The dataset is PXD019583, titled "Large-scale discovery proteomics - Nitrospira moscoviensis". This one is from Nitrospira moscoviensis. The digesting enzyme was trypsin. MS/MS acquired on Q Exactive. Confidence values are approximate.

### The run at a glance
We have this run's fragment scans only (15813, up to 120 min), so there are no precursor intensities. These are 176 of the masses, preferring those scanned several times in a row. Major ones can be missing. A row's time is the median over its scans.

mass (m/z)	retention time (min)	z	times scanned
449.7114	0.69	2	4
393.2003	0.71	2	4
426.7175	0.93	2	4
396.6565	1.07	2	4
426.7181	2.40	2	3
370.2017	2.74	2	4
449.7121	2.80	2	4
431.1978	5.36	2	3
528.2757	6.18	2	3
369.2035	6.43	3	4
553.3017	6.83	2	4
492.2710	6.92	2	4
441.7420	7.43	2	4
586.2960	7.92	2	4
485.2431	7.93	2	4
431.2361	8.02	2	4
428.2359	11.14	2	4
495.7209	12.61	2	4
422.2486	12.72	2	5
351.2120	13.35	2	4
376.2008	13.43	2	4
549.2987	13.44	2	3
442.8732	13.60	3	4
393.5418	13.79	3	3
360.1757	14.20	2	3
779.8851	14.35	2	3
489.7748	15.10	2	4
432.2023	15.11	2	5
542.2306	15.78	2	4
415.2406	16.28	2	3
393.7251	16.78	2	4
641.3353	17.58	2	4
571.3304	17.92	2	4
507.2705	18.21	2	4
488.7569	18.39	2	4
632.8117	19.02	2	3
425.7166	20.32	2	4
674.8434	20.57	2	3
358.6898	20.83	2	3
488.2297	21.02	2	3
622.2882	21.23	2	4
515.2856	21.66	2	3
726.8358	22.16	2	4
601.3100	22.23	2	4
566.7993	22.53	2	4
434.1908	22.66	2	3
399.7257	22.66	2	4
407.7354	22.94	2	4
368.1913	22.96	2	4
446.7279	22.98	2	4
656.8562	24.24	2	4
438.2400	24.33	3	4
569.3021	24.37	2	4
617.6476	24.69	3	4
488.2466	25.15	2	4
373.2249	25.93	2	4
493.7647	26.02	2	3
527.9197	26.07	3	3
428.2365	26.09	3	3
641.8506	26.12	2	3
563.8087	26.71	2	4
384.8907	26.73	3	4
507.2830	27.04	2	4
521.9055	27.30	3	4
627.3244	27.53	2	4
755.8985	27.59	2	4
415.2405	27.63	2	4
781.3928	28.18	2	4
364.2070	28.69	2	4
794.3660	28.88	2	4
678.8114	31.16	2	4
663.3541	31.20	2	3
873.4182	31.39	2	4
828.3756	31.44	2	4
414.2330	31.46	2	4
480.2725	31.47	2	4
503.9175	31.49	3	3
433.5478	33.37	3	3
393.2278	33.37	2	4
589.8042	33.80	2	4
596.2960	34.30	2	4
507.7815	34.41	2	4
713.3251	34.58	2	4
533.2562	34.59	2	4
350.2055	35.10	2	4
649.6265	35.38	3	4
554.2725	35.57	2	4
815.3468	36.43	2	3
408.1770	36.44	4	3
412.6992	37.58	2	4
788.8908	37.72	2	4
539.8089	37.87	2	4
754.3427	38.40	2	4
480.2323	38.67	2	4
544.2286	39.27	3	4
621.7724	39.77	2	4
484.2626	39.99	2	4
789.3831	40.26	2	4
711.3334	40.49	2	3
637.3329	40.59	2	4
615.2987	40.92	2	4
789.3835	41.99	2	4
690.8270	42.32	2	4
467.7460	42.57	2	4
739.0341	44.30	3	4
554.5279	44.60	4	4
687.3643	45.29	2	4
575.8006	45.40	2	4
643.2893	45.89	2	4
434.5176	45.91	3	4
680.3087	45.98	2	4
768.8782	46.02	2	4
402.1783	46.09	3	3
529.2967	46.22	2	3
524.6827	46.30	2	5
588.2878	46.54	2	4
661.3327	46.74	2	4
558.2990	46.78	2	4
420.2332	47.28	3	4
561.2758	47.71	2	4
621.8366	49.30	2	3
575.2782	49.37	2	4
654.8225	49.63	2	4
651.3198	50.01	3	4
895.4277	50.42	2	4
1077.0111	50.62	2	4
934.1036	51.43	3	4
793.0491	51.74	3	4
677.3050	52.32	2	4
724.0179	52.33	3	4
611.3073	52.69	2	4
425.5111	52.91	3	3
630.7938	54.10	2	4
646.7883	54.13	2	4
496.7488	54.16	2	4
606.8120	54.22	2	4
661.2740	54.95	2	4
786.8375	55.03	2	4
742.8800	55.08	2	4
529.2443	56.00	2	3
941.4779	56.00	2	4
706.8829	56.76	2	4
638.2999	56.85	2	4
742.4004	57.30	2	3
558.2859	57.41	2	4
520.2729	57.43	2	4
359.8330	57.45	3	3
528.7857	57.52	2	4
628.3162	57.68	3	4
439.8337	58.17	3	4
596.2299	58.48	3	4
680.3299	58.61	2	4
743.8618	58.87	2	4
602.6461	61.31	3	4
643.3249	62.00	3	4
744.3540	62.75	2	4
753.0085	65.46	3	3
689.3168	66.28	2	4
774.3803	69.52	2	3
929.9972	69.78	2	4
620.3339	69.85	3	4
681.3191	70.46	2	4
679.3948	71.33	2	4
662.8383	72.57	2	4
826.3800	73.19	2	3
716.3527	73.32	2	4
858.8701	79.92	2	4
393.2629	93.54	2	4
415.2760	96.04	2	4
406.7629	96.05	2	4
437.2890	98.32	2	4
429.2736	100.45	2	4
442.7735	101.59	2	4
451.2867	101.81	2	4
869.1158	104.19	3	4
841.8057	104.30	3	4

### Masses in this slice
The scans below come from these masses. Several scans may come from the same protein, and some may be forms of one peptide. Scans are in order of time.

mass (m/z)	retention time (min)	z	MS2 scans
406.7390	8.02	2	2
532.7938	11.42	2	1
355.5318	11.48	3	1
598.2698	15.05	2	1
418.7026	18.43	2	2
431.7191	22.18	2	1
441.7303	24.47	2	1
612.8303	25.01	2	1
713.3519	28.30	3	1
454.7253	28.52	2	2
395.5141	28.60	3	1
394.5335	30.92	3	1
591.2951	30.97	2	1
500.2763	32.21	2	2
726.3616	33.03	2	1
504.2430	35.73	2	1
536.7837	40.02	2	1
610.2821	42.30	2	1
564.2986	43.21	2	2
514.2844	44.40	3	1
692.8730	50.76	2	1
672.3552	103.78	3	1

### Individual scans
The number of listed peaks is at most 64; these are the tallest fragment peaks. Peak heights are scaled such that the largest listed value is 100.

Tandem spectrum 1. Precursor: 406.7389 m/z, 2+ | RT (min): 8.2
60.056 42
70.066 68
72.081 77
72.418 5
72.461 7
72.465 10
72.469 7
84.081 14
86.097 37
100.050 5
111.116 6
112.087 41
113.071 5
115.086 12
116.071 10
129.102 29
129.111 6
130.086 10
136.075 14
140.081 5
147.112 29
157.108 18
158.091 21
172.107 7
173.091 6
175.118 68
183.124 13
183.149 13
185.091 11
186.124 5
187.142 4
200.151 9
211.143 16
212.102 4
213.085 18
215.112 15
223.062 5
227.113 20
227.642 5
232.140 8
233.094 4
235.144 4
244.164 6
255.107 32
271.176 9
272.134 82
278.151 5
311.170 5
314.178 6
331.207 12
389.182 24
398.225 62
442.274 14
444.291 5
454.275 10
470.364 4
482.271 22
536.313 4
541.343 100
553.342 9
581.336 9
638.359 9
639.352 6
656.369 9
Top hit: RDPIVGR (near certain)
Fragment annotation:
70.066 imm P
72.081 imm V
86.097 imm L/I
112.087 imm R-NH3
129.111 a1
157.108 y1-H2O
158.091 y1-NH3
175.118 y1
183.149 internal-PI-CO
185.091 internal-DP-CO
211.143 internal-PI
213.085 internal-DP
215.112 y2-NH3
232.140 y2
255.107 b2-NH3
271.176 y5++
272.134 b2
311.170 b6-NH3++
314.178 y3-NH3
331.207 y3
398.225 parent-NH3++
444.291 y4
454.275 a4
482.271 b4
541.343 y5
553.342 a5
581.336 b5
638.359 b6
656.369 y6

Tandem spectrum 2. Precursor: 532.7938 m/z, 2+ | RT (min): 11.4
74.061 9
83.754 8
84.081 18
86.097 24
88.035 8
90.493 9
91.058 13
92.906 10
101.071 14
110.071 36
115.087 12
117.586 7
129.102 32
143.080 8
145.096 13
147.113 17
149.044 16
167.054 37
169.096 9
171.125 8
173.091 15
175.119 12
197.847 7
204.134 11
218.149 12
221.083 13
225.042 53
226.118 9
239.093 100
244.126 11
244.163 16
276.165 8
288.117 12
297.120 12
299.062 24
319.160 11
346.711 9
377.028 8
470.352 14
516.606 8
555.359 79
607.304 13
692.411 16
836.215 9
Top hit: AATEHPAVLR (near certain)
Fragment annotation:
74.061 imm T
86.097 imm L/I
110.071 imm H
115.087 a2
143.080 b2
175.119 y1
226.118 b3-H2O
244.126 b3
346.711 y6++
555.359 y5
692.411 y6

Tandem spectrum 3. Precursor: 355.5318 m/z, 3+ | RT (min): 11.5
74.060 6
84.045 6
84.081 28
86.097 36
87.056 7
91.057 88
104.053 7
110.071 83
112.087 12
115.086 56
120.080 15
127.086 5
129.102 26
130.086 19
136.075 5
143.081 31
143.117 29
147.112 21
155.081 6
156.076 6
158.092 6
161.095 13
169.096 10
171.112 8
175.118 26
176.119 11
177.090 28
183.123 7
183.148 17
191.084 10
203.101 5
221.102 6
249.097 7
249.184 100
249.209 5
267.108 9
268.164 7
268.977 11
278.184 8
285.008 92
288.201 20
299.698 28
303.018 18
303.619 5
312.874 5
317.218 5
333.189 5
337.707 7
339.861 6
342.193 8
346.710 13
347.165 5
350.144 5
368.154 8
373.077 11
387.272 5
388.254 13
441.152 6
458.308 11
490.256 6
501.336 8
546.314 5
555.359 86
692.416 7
The same neutral mass as scan 2, in a different charge state and at about the same time. Shared peaks include that scan's b2, y1, y5, y6 and y6++.
Top hit: AATEHPAVLR (near certain)
Fragment annotation:
74.060 imm T
84.045 imm E-H2O
86.097 imm L/I
110.071 imm H
112.087 imm R-NH3
115.086 a2
143.081 b2
158.092 y1-NH3
175.118 y1
268.164 internal-PAV
278.184 y5++
288.201 y2
346.710 y6++
350.144 internal-TEH-H2O
368.154 internal-TEH
387.272 y3
458.308 y4
555.359 y5
692.416 y6

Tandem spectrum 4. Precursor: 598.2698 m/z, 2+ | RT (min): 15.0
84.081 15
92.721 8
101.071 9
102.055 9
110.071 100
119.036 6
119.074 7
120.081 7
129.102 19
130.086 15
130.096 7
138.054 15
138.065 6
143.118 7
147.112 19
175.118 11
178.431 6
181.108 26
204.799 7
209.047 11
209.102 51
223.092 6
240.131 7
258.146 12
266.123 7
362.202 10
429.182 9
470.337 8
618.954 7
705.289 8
Top hit: HAGYFEESQK (near certain)
Fragment annotation:
84.081 imm K-NH3
101.071 imm Q
102.055 imm E
110.071 imm H
120.081 imm F
129.102 y1-H2O
130.086 y1-NH3
147.112 y1
181.108 a2
209.102 b2
258.146 y2-NH3
266.123 b3
362.202 y3
429.182 b4
705.289 b6

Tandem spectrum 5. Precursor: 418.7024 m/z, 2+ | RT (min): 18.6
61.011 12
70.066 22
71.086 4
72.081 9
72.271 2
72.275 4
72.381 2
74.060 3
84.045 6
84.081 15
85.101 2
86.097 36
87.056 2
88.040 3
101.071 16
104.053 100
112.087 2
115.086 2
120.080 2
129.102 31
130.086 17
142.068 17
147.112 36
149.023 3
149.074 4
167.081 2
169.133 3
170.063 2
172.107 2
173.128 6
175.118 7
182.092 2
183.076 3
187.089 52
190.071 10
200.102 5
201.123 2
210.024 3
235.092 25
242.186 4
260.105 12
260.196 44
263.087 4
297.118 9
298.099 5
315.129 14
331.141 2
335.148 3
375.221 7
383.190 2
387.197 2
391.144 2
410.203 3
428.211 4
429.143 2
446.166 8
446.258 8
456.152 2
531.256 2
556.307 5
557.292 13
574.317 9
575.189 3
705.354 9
Top hit: MMQADIK (near certain)
Fragment annotation:
84.045 imm Q-NH3
84.081 imm K-NH3
86.097 imm L/I
88.040 imm D
101.071 imm Q
104.053 imm M
129.102 y1-H2O
130.086 y1-NH3
147.112 y1
172.107 internal-QA-CO
200.102 internal-QA
235.092 a2
242.186 y2-H2O
260.105 internal-MQ
260.196 y2
263.087 b2
315.129 internal-QAD
331.141 internal-MQA
375.221 y3
391.144 b3
428.211 internal-QADI
446.166 internal-MQAD
446.258 y4
556.307 y5-H2O
557.292 y5-NH3
574.317 y5
705.354 y6

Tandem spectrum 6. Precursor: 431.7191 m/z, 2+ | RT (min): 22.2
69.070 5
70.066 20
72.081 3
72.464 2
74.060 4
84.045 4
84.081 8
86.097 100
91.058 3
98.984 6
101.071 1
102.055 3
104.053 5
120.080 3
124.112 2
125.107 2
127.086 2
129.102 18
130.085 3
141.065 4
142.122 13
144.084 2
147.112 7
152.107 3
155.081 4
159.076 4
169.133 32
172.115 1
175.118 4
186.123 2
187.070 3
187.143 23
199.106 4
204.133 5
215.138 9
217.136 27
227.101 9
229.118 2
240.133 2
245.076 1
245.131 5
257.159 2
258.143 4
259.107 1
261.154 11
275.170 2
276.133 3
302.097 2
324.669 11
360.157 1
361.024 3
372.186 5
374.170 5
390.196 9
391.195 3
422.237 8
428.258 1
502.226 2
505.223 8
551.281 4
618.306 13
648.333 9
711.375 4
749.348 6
Top hit: IMLDEGGK (near certain)
Fragment annotation:
84.045 imm E-H2O
84.081 imm K-NH3
86.097 imm L/I
102.055 imm E
104.053 imm M
129.102 y1-H2O
130.085 y1-NH3
147.112 y1
159.076 internal-EG-CO
186.123 y2-H2O
187.070 internal-EG
204.133 y2
217.136 a2
229.118 internal-LD
245.076 internal-DE
245.131 b2
261.154 y3
302.097 internal-DEG
360.157 internal-MLD
372.186 y4-H2O
390.196 y4
505.223 y5
618.306 y6
749.348 y7

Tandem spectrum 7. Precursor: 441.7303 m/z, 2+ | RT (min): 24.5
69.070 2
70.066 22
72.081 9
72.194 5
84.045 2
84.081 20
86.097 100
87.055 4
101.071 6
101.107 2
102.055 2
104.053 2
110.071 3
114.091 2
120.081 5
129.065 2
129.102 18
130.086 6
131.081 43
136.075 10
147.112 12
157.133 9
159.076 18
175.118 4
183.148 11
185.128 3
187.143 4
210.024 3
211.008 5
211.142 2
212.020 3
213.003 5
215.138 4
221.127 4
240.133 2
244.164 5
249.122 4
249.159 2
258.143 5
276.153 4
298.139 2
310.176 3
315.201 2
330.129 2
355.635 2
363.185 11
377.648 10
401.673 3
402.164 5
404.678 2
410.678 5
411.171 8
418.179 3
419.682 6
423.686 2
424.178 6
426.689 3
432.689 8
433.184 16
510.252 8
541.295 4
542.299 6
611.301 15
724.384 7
Top hit: SAITFSEK (near certain)
Fragment annotation:
84.045 imm E-H2O
84.081 imm K-NH3
86.097 imm L/I
101.107 imm K
102.055 imm E
120.081 imm F
129.102 y1-H2O
130.086 y1-NH3
131.081 a2
147.112 y1
157.133 internal-AI-CO
159.076 b2
185.128 internal-AI
187.143 internal-IT-CO
215.138 internal-IT
221.127 internal-TF-CO
244.164 a3
249.122 internal-TF
258.143 y2-H2O
276.153 y2
363.185 y3
510.252 y4
611.301 y5
724.384 y6

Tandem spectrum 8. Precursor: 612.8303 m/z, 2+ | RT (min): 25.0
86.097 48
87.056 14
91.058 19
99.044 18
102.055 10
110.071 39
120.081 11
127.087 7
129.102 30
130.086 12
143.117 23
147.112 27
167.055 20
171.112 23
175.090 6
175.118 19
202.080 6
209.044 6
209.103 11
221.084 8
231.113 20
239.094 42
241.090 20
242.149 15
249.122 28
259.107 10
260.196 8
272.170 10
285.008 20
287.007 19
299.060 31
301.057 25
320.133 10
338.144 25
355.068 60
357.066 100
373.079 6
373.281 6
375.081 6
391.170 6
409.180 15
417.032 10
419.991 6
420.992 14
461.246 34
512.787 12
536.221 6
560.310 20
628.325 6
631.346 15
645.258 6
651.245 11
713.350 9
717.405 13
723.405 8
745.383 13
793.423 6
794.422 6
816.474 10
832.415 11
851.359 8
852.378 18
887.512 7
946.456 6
Top hit: EAHAVSGAELIK (near certain)
Fragment annotation:
86.097 imm L/I
102.055 a1
110.071 imm H
129.102 y1-H2O
130.086 y1-NH3
147.112 y1
260.196 y2
320.133 b3-H2O
338.144 b3
373.281 y3
391.170 b4-H2O
409.180 b4
512.787 y10++
717.405 y7
816.474 y8
852.378 b9
887.512 y9

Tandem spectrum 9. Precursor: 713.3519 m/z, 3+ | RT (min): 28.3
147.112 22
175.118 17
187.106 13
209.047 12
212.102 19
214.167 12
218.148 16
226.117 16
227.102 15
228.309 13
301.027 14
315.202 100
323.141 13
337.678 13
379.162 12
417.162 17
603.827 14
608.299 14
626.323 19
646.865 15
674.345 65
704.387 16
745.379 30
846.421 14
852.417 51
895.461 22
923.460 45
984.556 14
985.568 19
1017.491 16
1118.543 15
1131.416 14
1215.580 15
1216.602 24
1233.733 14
Top hit: RPTSPSPEAPTGNTAPVESSR (very likely)
Fragment annotation:
175.118 y1
227.102 internal-PE
337.678 y6++
608.299 y12++
626.323 b6
674.345 y6
745.379 y7
846.421 y8
852.417 b8
895.461 a9
923.460 b9
1017.491 y10
1118.543 y11
1215.580 y12

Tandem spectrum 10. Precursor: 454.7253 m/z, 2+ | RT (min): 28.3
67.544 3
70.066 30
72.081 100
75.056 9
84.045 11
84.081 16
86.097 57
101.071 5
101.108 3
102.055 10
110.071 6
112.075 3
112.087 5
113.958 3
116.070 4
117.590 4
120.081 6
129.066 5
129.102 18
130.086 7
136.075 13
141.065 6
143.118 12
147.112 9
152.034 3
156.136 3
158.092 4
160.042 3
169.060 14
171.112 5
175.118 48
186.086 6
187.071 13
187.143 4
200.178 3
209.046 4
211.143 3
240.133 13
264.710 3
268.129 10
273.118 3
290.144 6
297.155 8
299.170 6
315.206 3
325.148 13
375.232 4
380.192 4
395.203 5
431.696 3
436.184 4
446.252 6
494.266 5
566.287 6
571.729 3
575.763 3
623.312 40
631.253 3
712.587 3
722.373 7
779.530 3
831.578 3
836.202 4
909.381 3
Top hit: EGVGLYDR (near certain)
Fragment annotation:
72.081 imm V
84.045 imm E-H2O
86.097 imm L/I
102.055 a1
112.087 imm R-NH3
136.075 imm Y
143.118 internal-GL-CO
158.092 y1-NH3
169.060 b2-H2O
171.112 internal-GL
175.118 y1
187.071 b2
268.129 b3-H2O
273.118 y2-NH3
290.144 y2
325.148 b4-H2O
436.184 y3-NH3
566.287 y4
623.312 y5
722.373 y6

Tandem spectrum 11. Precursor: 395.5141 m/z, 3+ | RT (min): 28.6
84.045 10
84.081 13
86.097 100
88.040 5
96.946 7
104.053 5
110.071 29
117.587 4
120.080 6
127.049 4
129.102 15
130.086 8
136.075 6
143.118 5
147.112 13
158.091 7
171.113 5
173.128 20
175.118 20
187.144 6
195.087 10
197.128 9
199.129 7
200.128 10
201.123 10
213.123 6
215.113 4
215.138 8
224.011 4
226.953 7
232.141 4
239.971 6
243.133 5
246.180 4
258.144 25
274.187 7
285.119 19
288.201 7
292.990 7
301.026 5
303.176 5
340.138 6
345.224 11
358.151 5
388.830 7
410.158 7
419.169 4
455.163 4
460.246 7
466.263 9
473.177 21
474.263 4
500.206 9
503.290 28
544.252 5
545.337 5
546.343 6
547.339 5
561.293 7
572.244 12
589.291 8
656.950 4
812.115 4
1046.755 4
Top hit: HGYDVLSQHE (near certain)
Fragment annotation:
84.045 imm E-H2O
86.097 imm L/I
88.040 imm D
110.071 imm H
136.075 imm Y
195.087 b2
285.119 y2
340.138 b3-H2O
358.151 b3
455.163 b4-H2O
473.177 b4
500.206 y4
544.252 a5
572.244 b5

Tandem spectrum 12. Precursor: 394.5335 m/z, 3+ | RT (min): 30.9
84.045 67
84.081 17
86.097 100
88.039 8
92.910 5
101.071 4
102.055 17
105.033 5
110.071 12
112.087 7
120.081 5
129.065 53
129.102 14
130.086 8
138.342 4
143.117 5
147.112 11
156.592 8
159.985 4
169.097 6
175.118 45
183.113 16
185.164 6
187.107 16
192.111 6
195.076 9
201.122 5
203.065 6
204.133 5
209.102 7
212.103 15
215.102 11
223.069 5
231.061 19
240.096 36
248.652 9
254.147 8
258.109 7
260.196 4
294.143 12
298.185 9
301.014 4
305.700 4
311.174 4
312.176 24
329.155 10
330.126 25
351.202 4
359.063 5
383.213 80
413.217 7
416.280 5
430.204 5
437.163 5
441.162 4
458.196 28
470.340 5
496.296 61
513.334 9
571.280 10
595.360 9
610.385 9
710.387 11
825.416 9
Top hit: EQVDDVLAHR (near certain)
Fragment annotation:
84.045 imm E-H2O
86.097 imm L/I
88.039 imm D
101.071 imm Q
102.055 a1
110.071 imm H
112.087 imm R-NH3
156.592 y2++
175.118 y1
187.107 internal-VD-CO
192.111 y3++
203.065 internal-DD-CO
209.102 internal-AH
215.102 internal-VD
231.061 internal-DD
240.096 b2-H2O
248.652 y4++
258.109 b2
298.185 y5++
312.176 y2
330.126 internal-VDD
383.213 y3
413.217 y7++
496.296 y4
595.360 y5
710.387 y6
825.416 y7

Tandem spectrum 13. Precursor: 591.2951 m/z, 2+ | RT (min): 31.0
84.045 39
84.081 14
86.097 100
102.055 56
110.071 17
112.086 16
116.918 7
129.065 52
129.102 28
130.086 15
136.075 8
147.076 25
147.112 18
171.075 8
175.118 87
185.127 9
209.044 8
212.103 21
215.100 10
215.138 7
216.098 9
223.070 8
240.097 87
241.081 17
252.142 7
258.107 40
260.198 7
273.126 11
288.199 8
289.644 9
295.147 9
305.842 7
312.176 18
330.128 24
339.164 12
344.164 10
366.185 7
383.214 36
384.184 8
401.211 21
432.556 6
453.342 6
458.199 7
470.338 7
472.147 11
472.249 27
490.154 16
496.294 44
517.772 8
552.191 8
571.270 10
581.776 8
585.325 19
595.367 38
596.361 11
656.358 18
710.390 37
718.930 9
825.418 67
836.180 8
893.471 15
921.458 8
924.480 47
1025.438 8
The same neutral mass as scan 12, in a different charge state and at about the same time. The peaks in common include scan 12's b2, y1, y2, y3, y4, y5, y6 and y7.
Top hit: EQVDDVLAHR (near certain)
Fragment annotation:
84.045 imm E-H2O
86.097 imm L/I
102.055 a1
110.071 imm H
112.086 imm R-NH3
175.118 y1
185.127 internal-LA
215.100 internal-VD
240.097 b2-H2O
241.081 b2-NH3
258.107 b2
295.147 y2-NH3
312.176 y2
330.128 internal-VDD
339.164 b3-H2O
366.185 y3-NH3
383.214 y3
496.294 y4
517.772 y9-H2O++
595.367 y5
710.390 y6
825.418 y7
924.480 y8

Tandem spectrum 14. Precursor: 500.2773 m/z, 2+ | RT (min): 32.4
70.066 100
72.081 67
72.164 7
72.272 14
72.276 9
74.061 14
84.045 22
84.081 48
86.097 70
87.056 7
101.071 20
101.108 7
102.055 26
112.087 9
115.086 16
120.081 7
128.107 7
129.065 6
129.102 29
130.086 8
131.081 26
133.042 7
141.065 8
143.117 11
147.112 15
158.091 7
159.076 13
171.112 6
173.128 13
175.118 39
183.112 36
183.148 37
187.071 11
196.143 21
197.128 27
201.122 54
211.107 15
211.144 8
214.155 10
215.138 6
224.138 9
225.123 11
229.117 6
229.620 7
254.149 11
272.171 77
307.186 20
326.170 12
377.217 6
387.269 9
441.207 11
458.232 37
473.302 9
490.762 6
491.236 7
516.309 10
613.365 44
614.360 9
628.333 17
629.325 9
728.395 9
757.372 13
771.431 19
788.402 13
Top hit: VTAVEIDPR (toss-up); alternatively EVGTPEVLR (long shot); alternatively SLLDLADPR (long shot)
Fragment annotation for the first candidate:
70.066 imm P
72.081 imm V
74.061 imm T
84.045 imm E-H2O
86.097 imm L/I
102.055 imm E
112.087 imm R-NH3
143.117 internal-AV-CO
158.091 y1-NH3
171.112 internal-AV
173.128 a2
175.118 y1
183.112 b2-H2O
201.122 b2
211.107 internal-VE-H2O
229.117 internal-VE
254.149 b3-H2O
272.171 y2
326.170 internal-IDP
613.365 b6
629.325 y5

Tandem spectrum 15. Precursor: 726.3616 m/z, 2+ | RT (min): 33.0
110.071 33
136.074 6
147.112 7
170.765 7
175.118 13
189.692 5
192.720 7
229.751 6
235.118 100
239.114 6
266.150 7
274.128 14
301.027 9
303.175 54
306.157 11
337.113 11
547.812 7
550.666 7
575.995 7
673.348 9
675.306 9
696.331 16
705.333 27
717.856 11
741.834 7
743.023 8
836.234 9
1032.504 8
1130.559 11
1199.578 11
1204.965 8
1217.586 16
Top hit: HPSVASAEGVVDQR (very likely)
Fragment annotation:
110.071 imm H
175.118 y1
235.118 b2
303.175 y2
717.856 parent-NH3++
1130.559 y11
1199.578 y12-H2O

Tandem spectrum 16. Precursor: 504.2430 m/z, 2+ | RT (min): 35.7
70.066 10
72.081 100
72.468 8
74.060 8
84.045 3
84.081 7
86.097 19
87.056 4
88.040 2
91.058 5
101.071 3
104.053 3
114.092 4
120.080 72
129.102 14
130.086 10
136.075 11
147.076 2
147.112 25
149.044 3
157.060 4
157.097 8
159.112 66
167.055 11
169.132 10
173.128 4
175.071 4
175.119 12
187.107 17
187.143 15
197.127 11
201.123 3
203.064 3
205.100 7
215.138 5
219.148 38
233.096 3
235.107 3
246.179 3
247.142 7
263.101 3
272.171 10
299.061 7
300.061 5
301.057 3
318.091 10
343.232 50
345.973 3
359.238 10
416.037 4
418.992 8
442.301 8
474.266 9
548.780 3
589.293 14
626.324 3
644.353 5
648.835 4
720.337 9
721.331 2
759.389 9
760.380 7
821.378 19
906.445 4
Top hit: SVTMDDLAR (near certain)
Fragment annotation:
72.081 imm V
74.060 imm T
86.097 imm L/I
88.040 imm D
104.053 imm M
159.112 a2
175.119 y1
187.107 b2
359.238 y3
474.266 y4
589.293 y5
720.337 y6
821.378 y7

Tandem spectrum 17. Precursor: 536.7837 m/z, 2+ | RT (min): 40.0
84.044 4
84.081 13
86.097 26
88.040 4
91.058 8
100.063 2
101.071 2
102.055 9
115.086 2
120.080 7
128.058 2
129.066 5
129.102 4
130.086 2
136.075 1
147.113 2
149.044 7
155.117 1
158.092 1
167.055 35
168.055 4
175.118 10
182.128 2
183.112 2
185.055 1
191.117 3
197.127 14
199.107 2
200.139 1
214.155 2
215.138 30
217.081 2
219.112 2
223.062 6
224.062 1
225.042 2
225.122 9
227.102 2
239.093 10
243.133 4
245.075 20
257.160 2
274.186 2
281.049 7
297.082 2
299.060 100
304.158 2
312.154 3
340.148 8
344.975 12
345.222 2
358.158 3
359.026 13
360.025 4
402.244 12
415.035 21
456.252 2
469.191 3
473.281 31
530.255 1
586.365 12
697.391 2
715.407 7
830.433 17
Top hit: EIDEIAGAVR (near certain)
Fragment annotation:
84.044 imm E-H2O
86.097 imm L/I
88.040 imm D
102.055 a1
158.092 y1-NH3
175.118 y1
215.138 a2
225.122 b2-H2O
243.133 b2
257.160 y2-NH3
274.186 y2
340.148 b3-H2O
345.222 y3
358.158 b3
402.244 y4
456.252 y5-NH3
469.191 b4-H2O
473.281 y5
586.365 y6
697.391 y7-H2O
715.407 y7
830.433 y8

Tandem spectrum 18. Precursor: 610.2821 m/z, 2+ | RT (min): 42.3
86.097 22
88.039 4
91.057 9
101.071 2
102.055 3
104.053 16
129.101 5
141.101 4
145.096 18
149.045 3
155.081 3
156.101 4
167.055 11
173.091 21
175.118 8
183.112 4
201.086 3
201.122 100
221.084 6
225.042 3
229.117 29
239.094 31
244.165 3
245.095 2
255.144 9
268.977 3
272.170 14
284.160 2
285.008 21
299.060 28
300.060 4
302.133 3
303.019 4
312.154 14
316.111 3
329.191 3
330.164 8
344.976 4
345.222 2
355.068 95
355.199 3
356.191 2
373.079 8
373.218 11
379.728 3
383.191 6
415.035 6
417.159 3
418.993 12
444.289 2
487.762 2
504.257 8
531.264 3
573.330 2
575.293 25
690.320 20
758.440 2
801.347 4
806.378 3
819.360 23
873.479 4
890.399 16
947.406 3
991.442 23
Top hit: DITAEDAMTPR (near certain)
Fragment annotation:
86.097 imm L/I
88.039 a1
102.055 imm E
104.053 imm M
145.096 internal-TA-CO
155.081 internal-TA-H2O
173.091 internal-TA
175.118 y1
201.086 internal-AE
201.122 a2
229.117 b2
255.144 y2-NH3
272.170 y2
302.133 internal-TAE
312.154 b3-H2O
316.111 internal-AED
330.164 b3
356.191 y3-NH3
373.218 y3
383.191 b4-H2O
417.159 internal-TAED
504.257 y4
575.293 y5
690.320 y6
801.347 y7-H2O
819.360 y7
890.399 y8
991.442 y9

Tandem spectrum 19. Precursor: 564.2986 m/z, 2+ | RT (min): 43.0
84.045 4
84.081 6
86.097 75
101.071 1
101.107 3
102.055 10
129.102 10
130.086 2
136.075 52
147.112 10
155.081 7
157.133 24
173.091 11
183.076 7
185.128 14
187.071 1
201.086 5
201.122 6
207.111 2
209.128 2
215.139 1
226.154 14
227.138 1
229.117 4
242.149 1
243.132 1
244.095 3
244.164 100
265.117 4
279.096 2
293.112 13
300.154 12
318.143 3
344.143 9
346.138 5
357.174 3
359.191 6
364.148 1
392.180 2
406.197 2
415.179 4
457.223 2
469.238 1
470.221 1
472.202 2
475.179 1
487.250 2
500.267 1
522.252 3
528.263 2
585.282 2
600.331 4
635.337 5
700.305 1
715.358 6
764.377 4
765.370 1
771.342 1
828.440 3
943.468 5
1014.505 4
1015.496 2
Top hit: IADLDIQDPK (near certain)
Fragment annotation:
84.045 imm Q-NH3
84.081 imm K-NH3
86.097 imm L/I
101.071 imm Q
101.107 imm K
129.102 y1-H2O
130.086 y1-NH3
147.112 y1
157.133 a2
185.128 b2
187.071 internal-AD
201.122 internal-DL-CO
226.154 y2-H2O
227.138 y2-NH3
229.117 internal-DL
242.149 internal-IQ
244.164 y2
300.154 b3
344.143 internal-DLD
357.174 internal-DIQ
359.191 y3
415.179 internal-ADLD
469.238 y4-H2O
470.221 y4-NH3
472.202 internal-DIQD
487.250 y4
500.267 a5
528.263 b5
600.331 y5
715.358 y6
828.440 y7
943.468 y8
1014.505 y9
Another precursor seems to contribute: EAYELYDPK [z=2] - b2 201.086, b3 364.148, y4 522.252, y5 635.337, y6 764.377

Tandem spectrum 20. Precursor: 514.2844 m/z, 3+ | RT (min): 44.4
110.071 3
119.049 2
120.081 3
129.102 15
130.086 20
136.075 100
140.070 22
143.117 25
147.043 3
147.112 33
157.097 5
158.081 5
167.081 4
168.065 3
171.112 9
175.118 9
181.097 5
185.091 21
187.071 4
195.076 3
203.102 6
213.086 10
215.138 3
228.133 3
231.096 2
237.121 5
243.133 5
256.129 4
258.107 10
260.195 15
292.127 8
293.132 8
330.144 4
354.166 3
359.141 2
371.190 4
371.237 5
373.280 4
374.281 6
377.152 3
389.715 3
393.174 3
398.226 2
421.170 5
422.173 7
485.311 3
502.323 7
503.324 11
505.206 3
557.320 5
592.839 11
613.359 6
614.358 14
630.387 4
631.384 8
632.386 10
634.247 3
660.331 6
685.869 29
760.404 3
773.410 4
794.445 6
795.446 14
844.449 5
Top hit: AVGEAGGLVVEEVRR (very likely)
Fragment annotation:
143.117 a2
171.112 b2
175.118 y1
228.133 b3
557.320 y10++
592.839 y11++
685.869 y13++

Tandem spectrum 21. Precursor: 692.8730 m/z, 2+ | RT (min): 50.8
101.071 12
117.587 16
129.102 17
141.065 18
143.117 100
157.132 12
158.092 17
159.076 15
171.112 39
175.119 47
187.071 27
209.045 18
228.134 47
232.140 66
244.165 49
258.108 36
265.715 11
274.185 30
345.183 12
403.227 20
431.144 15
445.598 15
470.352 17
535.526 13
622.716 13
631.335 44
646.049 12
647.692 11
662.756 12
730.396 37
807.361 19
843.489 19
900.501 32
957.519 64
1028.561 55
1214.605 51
Compared with scan 20, this peptide measures about 156.10 Da lighter. Recurring here: that scan's b2, b3 and y1.
Top hit: AVGEAGGLVVEEVR (near certain)
Fragment annotation:
143.117 a2
158.092 y1-NH3
159.076 internal-GE-CO
171.112 b2
175.119 y1
187.071 internal-GE
228.134 b3
258.108 internal-GEA
274.185 y2
403.227 y3
631.335 y5
730.396 y6
843.489 y7
900.501 y8
957.519 y9
1028.561 y10
1214.605 y12

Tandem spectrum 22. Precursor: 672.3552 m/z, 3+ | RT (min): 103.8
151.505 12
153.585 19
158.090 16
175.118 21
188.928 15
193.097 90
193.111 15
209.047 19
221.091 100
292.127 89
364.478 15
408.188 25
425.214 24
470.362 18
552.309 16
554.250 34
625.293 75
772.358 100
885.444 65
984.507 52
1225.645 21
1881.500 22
Top hit: GYAIGSAGLAAVVLFAEYSR (near certain)
Fragment annotation:
158.090 y1-NH3
175.118 y1
193.097 a2
221.091 b2
292.127 b3
408.188 y3-NH3
425.214 y3
554.250 y4
625.293 y5
772.358 y6
885.444 y7
984.507 y8
1225.645 y11

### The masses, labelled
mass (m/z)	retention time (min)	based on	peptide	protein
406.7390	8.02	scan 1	RDPIVGR	galT
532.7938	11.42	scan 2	AATEHPAVLR	Putative Heavy metal efflux system, outer membrane lipoprotein (A0A0K2GEK0)
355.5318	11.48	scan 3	AATEHPAVLR	Putative Heavy metal efflux system, outer membrane lipoprotein (A0A0K2GEK0)
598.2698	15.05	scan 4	HAGYFEESQK	galT
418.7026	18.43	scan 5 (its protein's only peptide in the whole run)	MMQADIK	Putative Sulfurtransferase TusA (A0A0K2GIX5) (rests on one peptide)
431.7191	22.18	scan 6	IMLDEGGK	HlyC/CorC family transporter (A0A0K2GCM9)
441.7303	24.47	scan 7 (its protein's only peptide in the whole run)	SAITFSEK	N-acetyltransferase, GCN5-related (A0A0K2G712) (rests on one peptide)
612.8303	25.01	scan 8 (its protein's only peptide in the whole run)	EAHAVSGAELIK	Pentapeptide repeat-containing protein (A0A0K2G9W8) (rests on one peptide)
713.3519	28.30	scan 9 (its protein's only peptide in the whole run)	RPTSPSPEAPTGNTAPVESSR	Lipoprotein (A0A0K2GEQ2) (rests on one peptide)
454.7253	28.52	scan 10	EGVGLYDR	galT
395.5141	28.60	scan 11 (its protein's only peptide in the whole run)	HGYDVLSQHE	gmd (rests on one peptide)
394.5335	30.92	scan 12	EQVDDVLAHR	alr
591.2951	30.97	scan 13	EQVDDVLAHR	alr
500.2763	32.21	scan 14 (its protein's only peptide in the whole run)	VTAVEIDPR (uncertain)	rsmA, if the peptide is right (rests on one peptide)
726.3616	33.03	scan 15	HPSVASAEGVVDQR	Putative Heavy metal efflux system, outer membrane lipoprotein (A0A0K2GEK0)
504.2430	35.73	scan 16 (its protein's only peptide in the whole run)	SVTMDDLAR	Transcriptional regulator (A0A0K2GH03) (rests on one peptide)
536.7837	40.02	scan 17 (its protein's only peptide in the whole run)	EIDEIAGAVR	bioB (rests on one peptide)
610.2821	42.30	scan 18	DITAEDAMTPR	HlyC/CorC family transporter (A0A0K2GCM9)
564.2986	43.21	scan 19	IADLDIQDPK	Uncharacterized protein (A0A0K2GF44)
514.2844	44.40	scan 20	AVGEAGGLVVEEVRR	hppA
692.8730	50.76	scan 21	AVGEAGGLVVEEVR	hppA
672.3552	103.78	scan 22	GYAIGSAGLAAVVLFAEYSR	hppA

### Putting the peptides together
- Scans 1, 4 and 10: 3 peptides of Galactose-1-phosphate uridylyltransferase (galT, A0A0K2GGP8). These scans cover residues 6-12, 91-98 and 241-250 of its 334 residues.
- Scans 2, 3 and 15: 2 peptides of Putative Heavy metal efflux system, outer membrane lipoprotein (NITMOv2_2614, A0A0K2GEK0). These scans cover residues 45-58 and 253-262 of its 425 residues.
- Scans 6 and 18: 2 peptides of HlyC/CorC family transporter (NITMOv2_2300, A0A0K2GCM9). These scans cover residues 169-176 and 196-206 of its 424 residues.
- Scans 20, 21 and 22: 3 peptides of K(+)-insensitive pyrophosphate-energized proton pump (hppA, A0A0K2GGC2). These scans cover residues 473-492 and 532-546 of its 685 residues.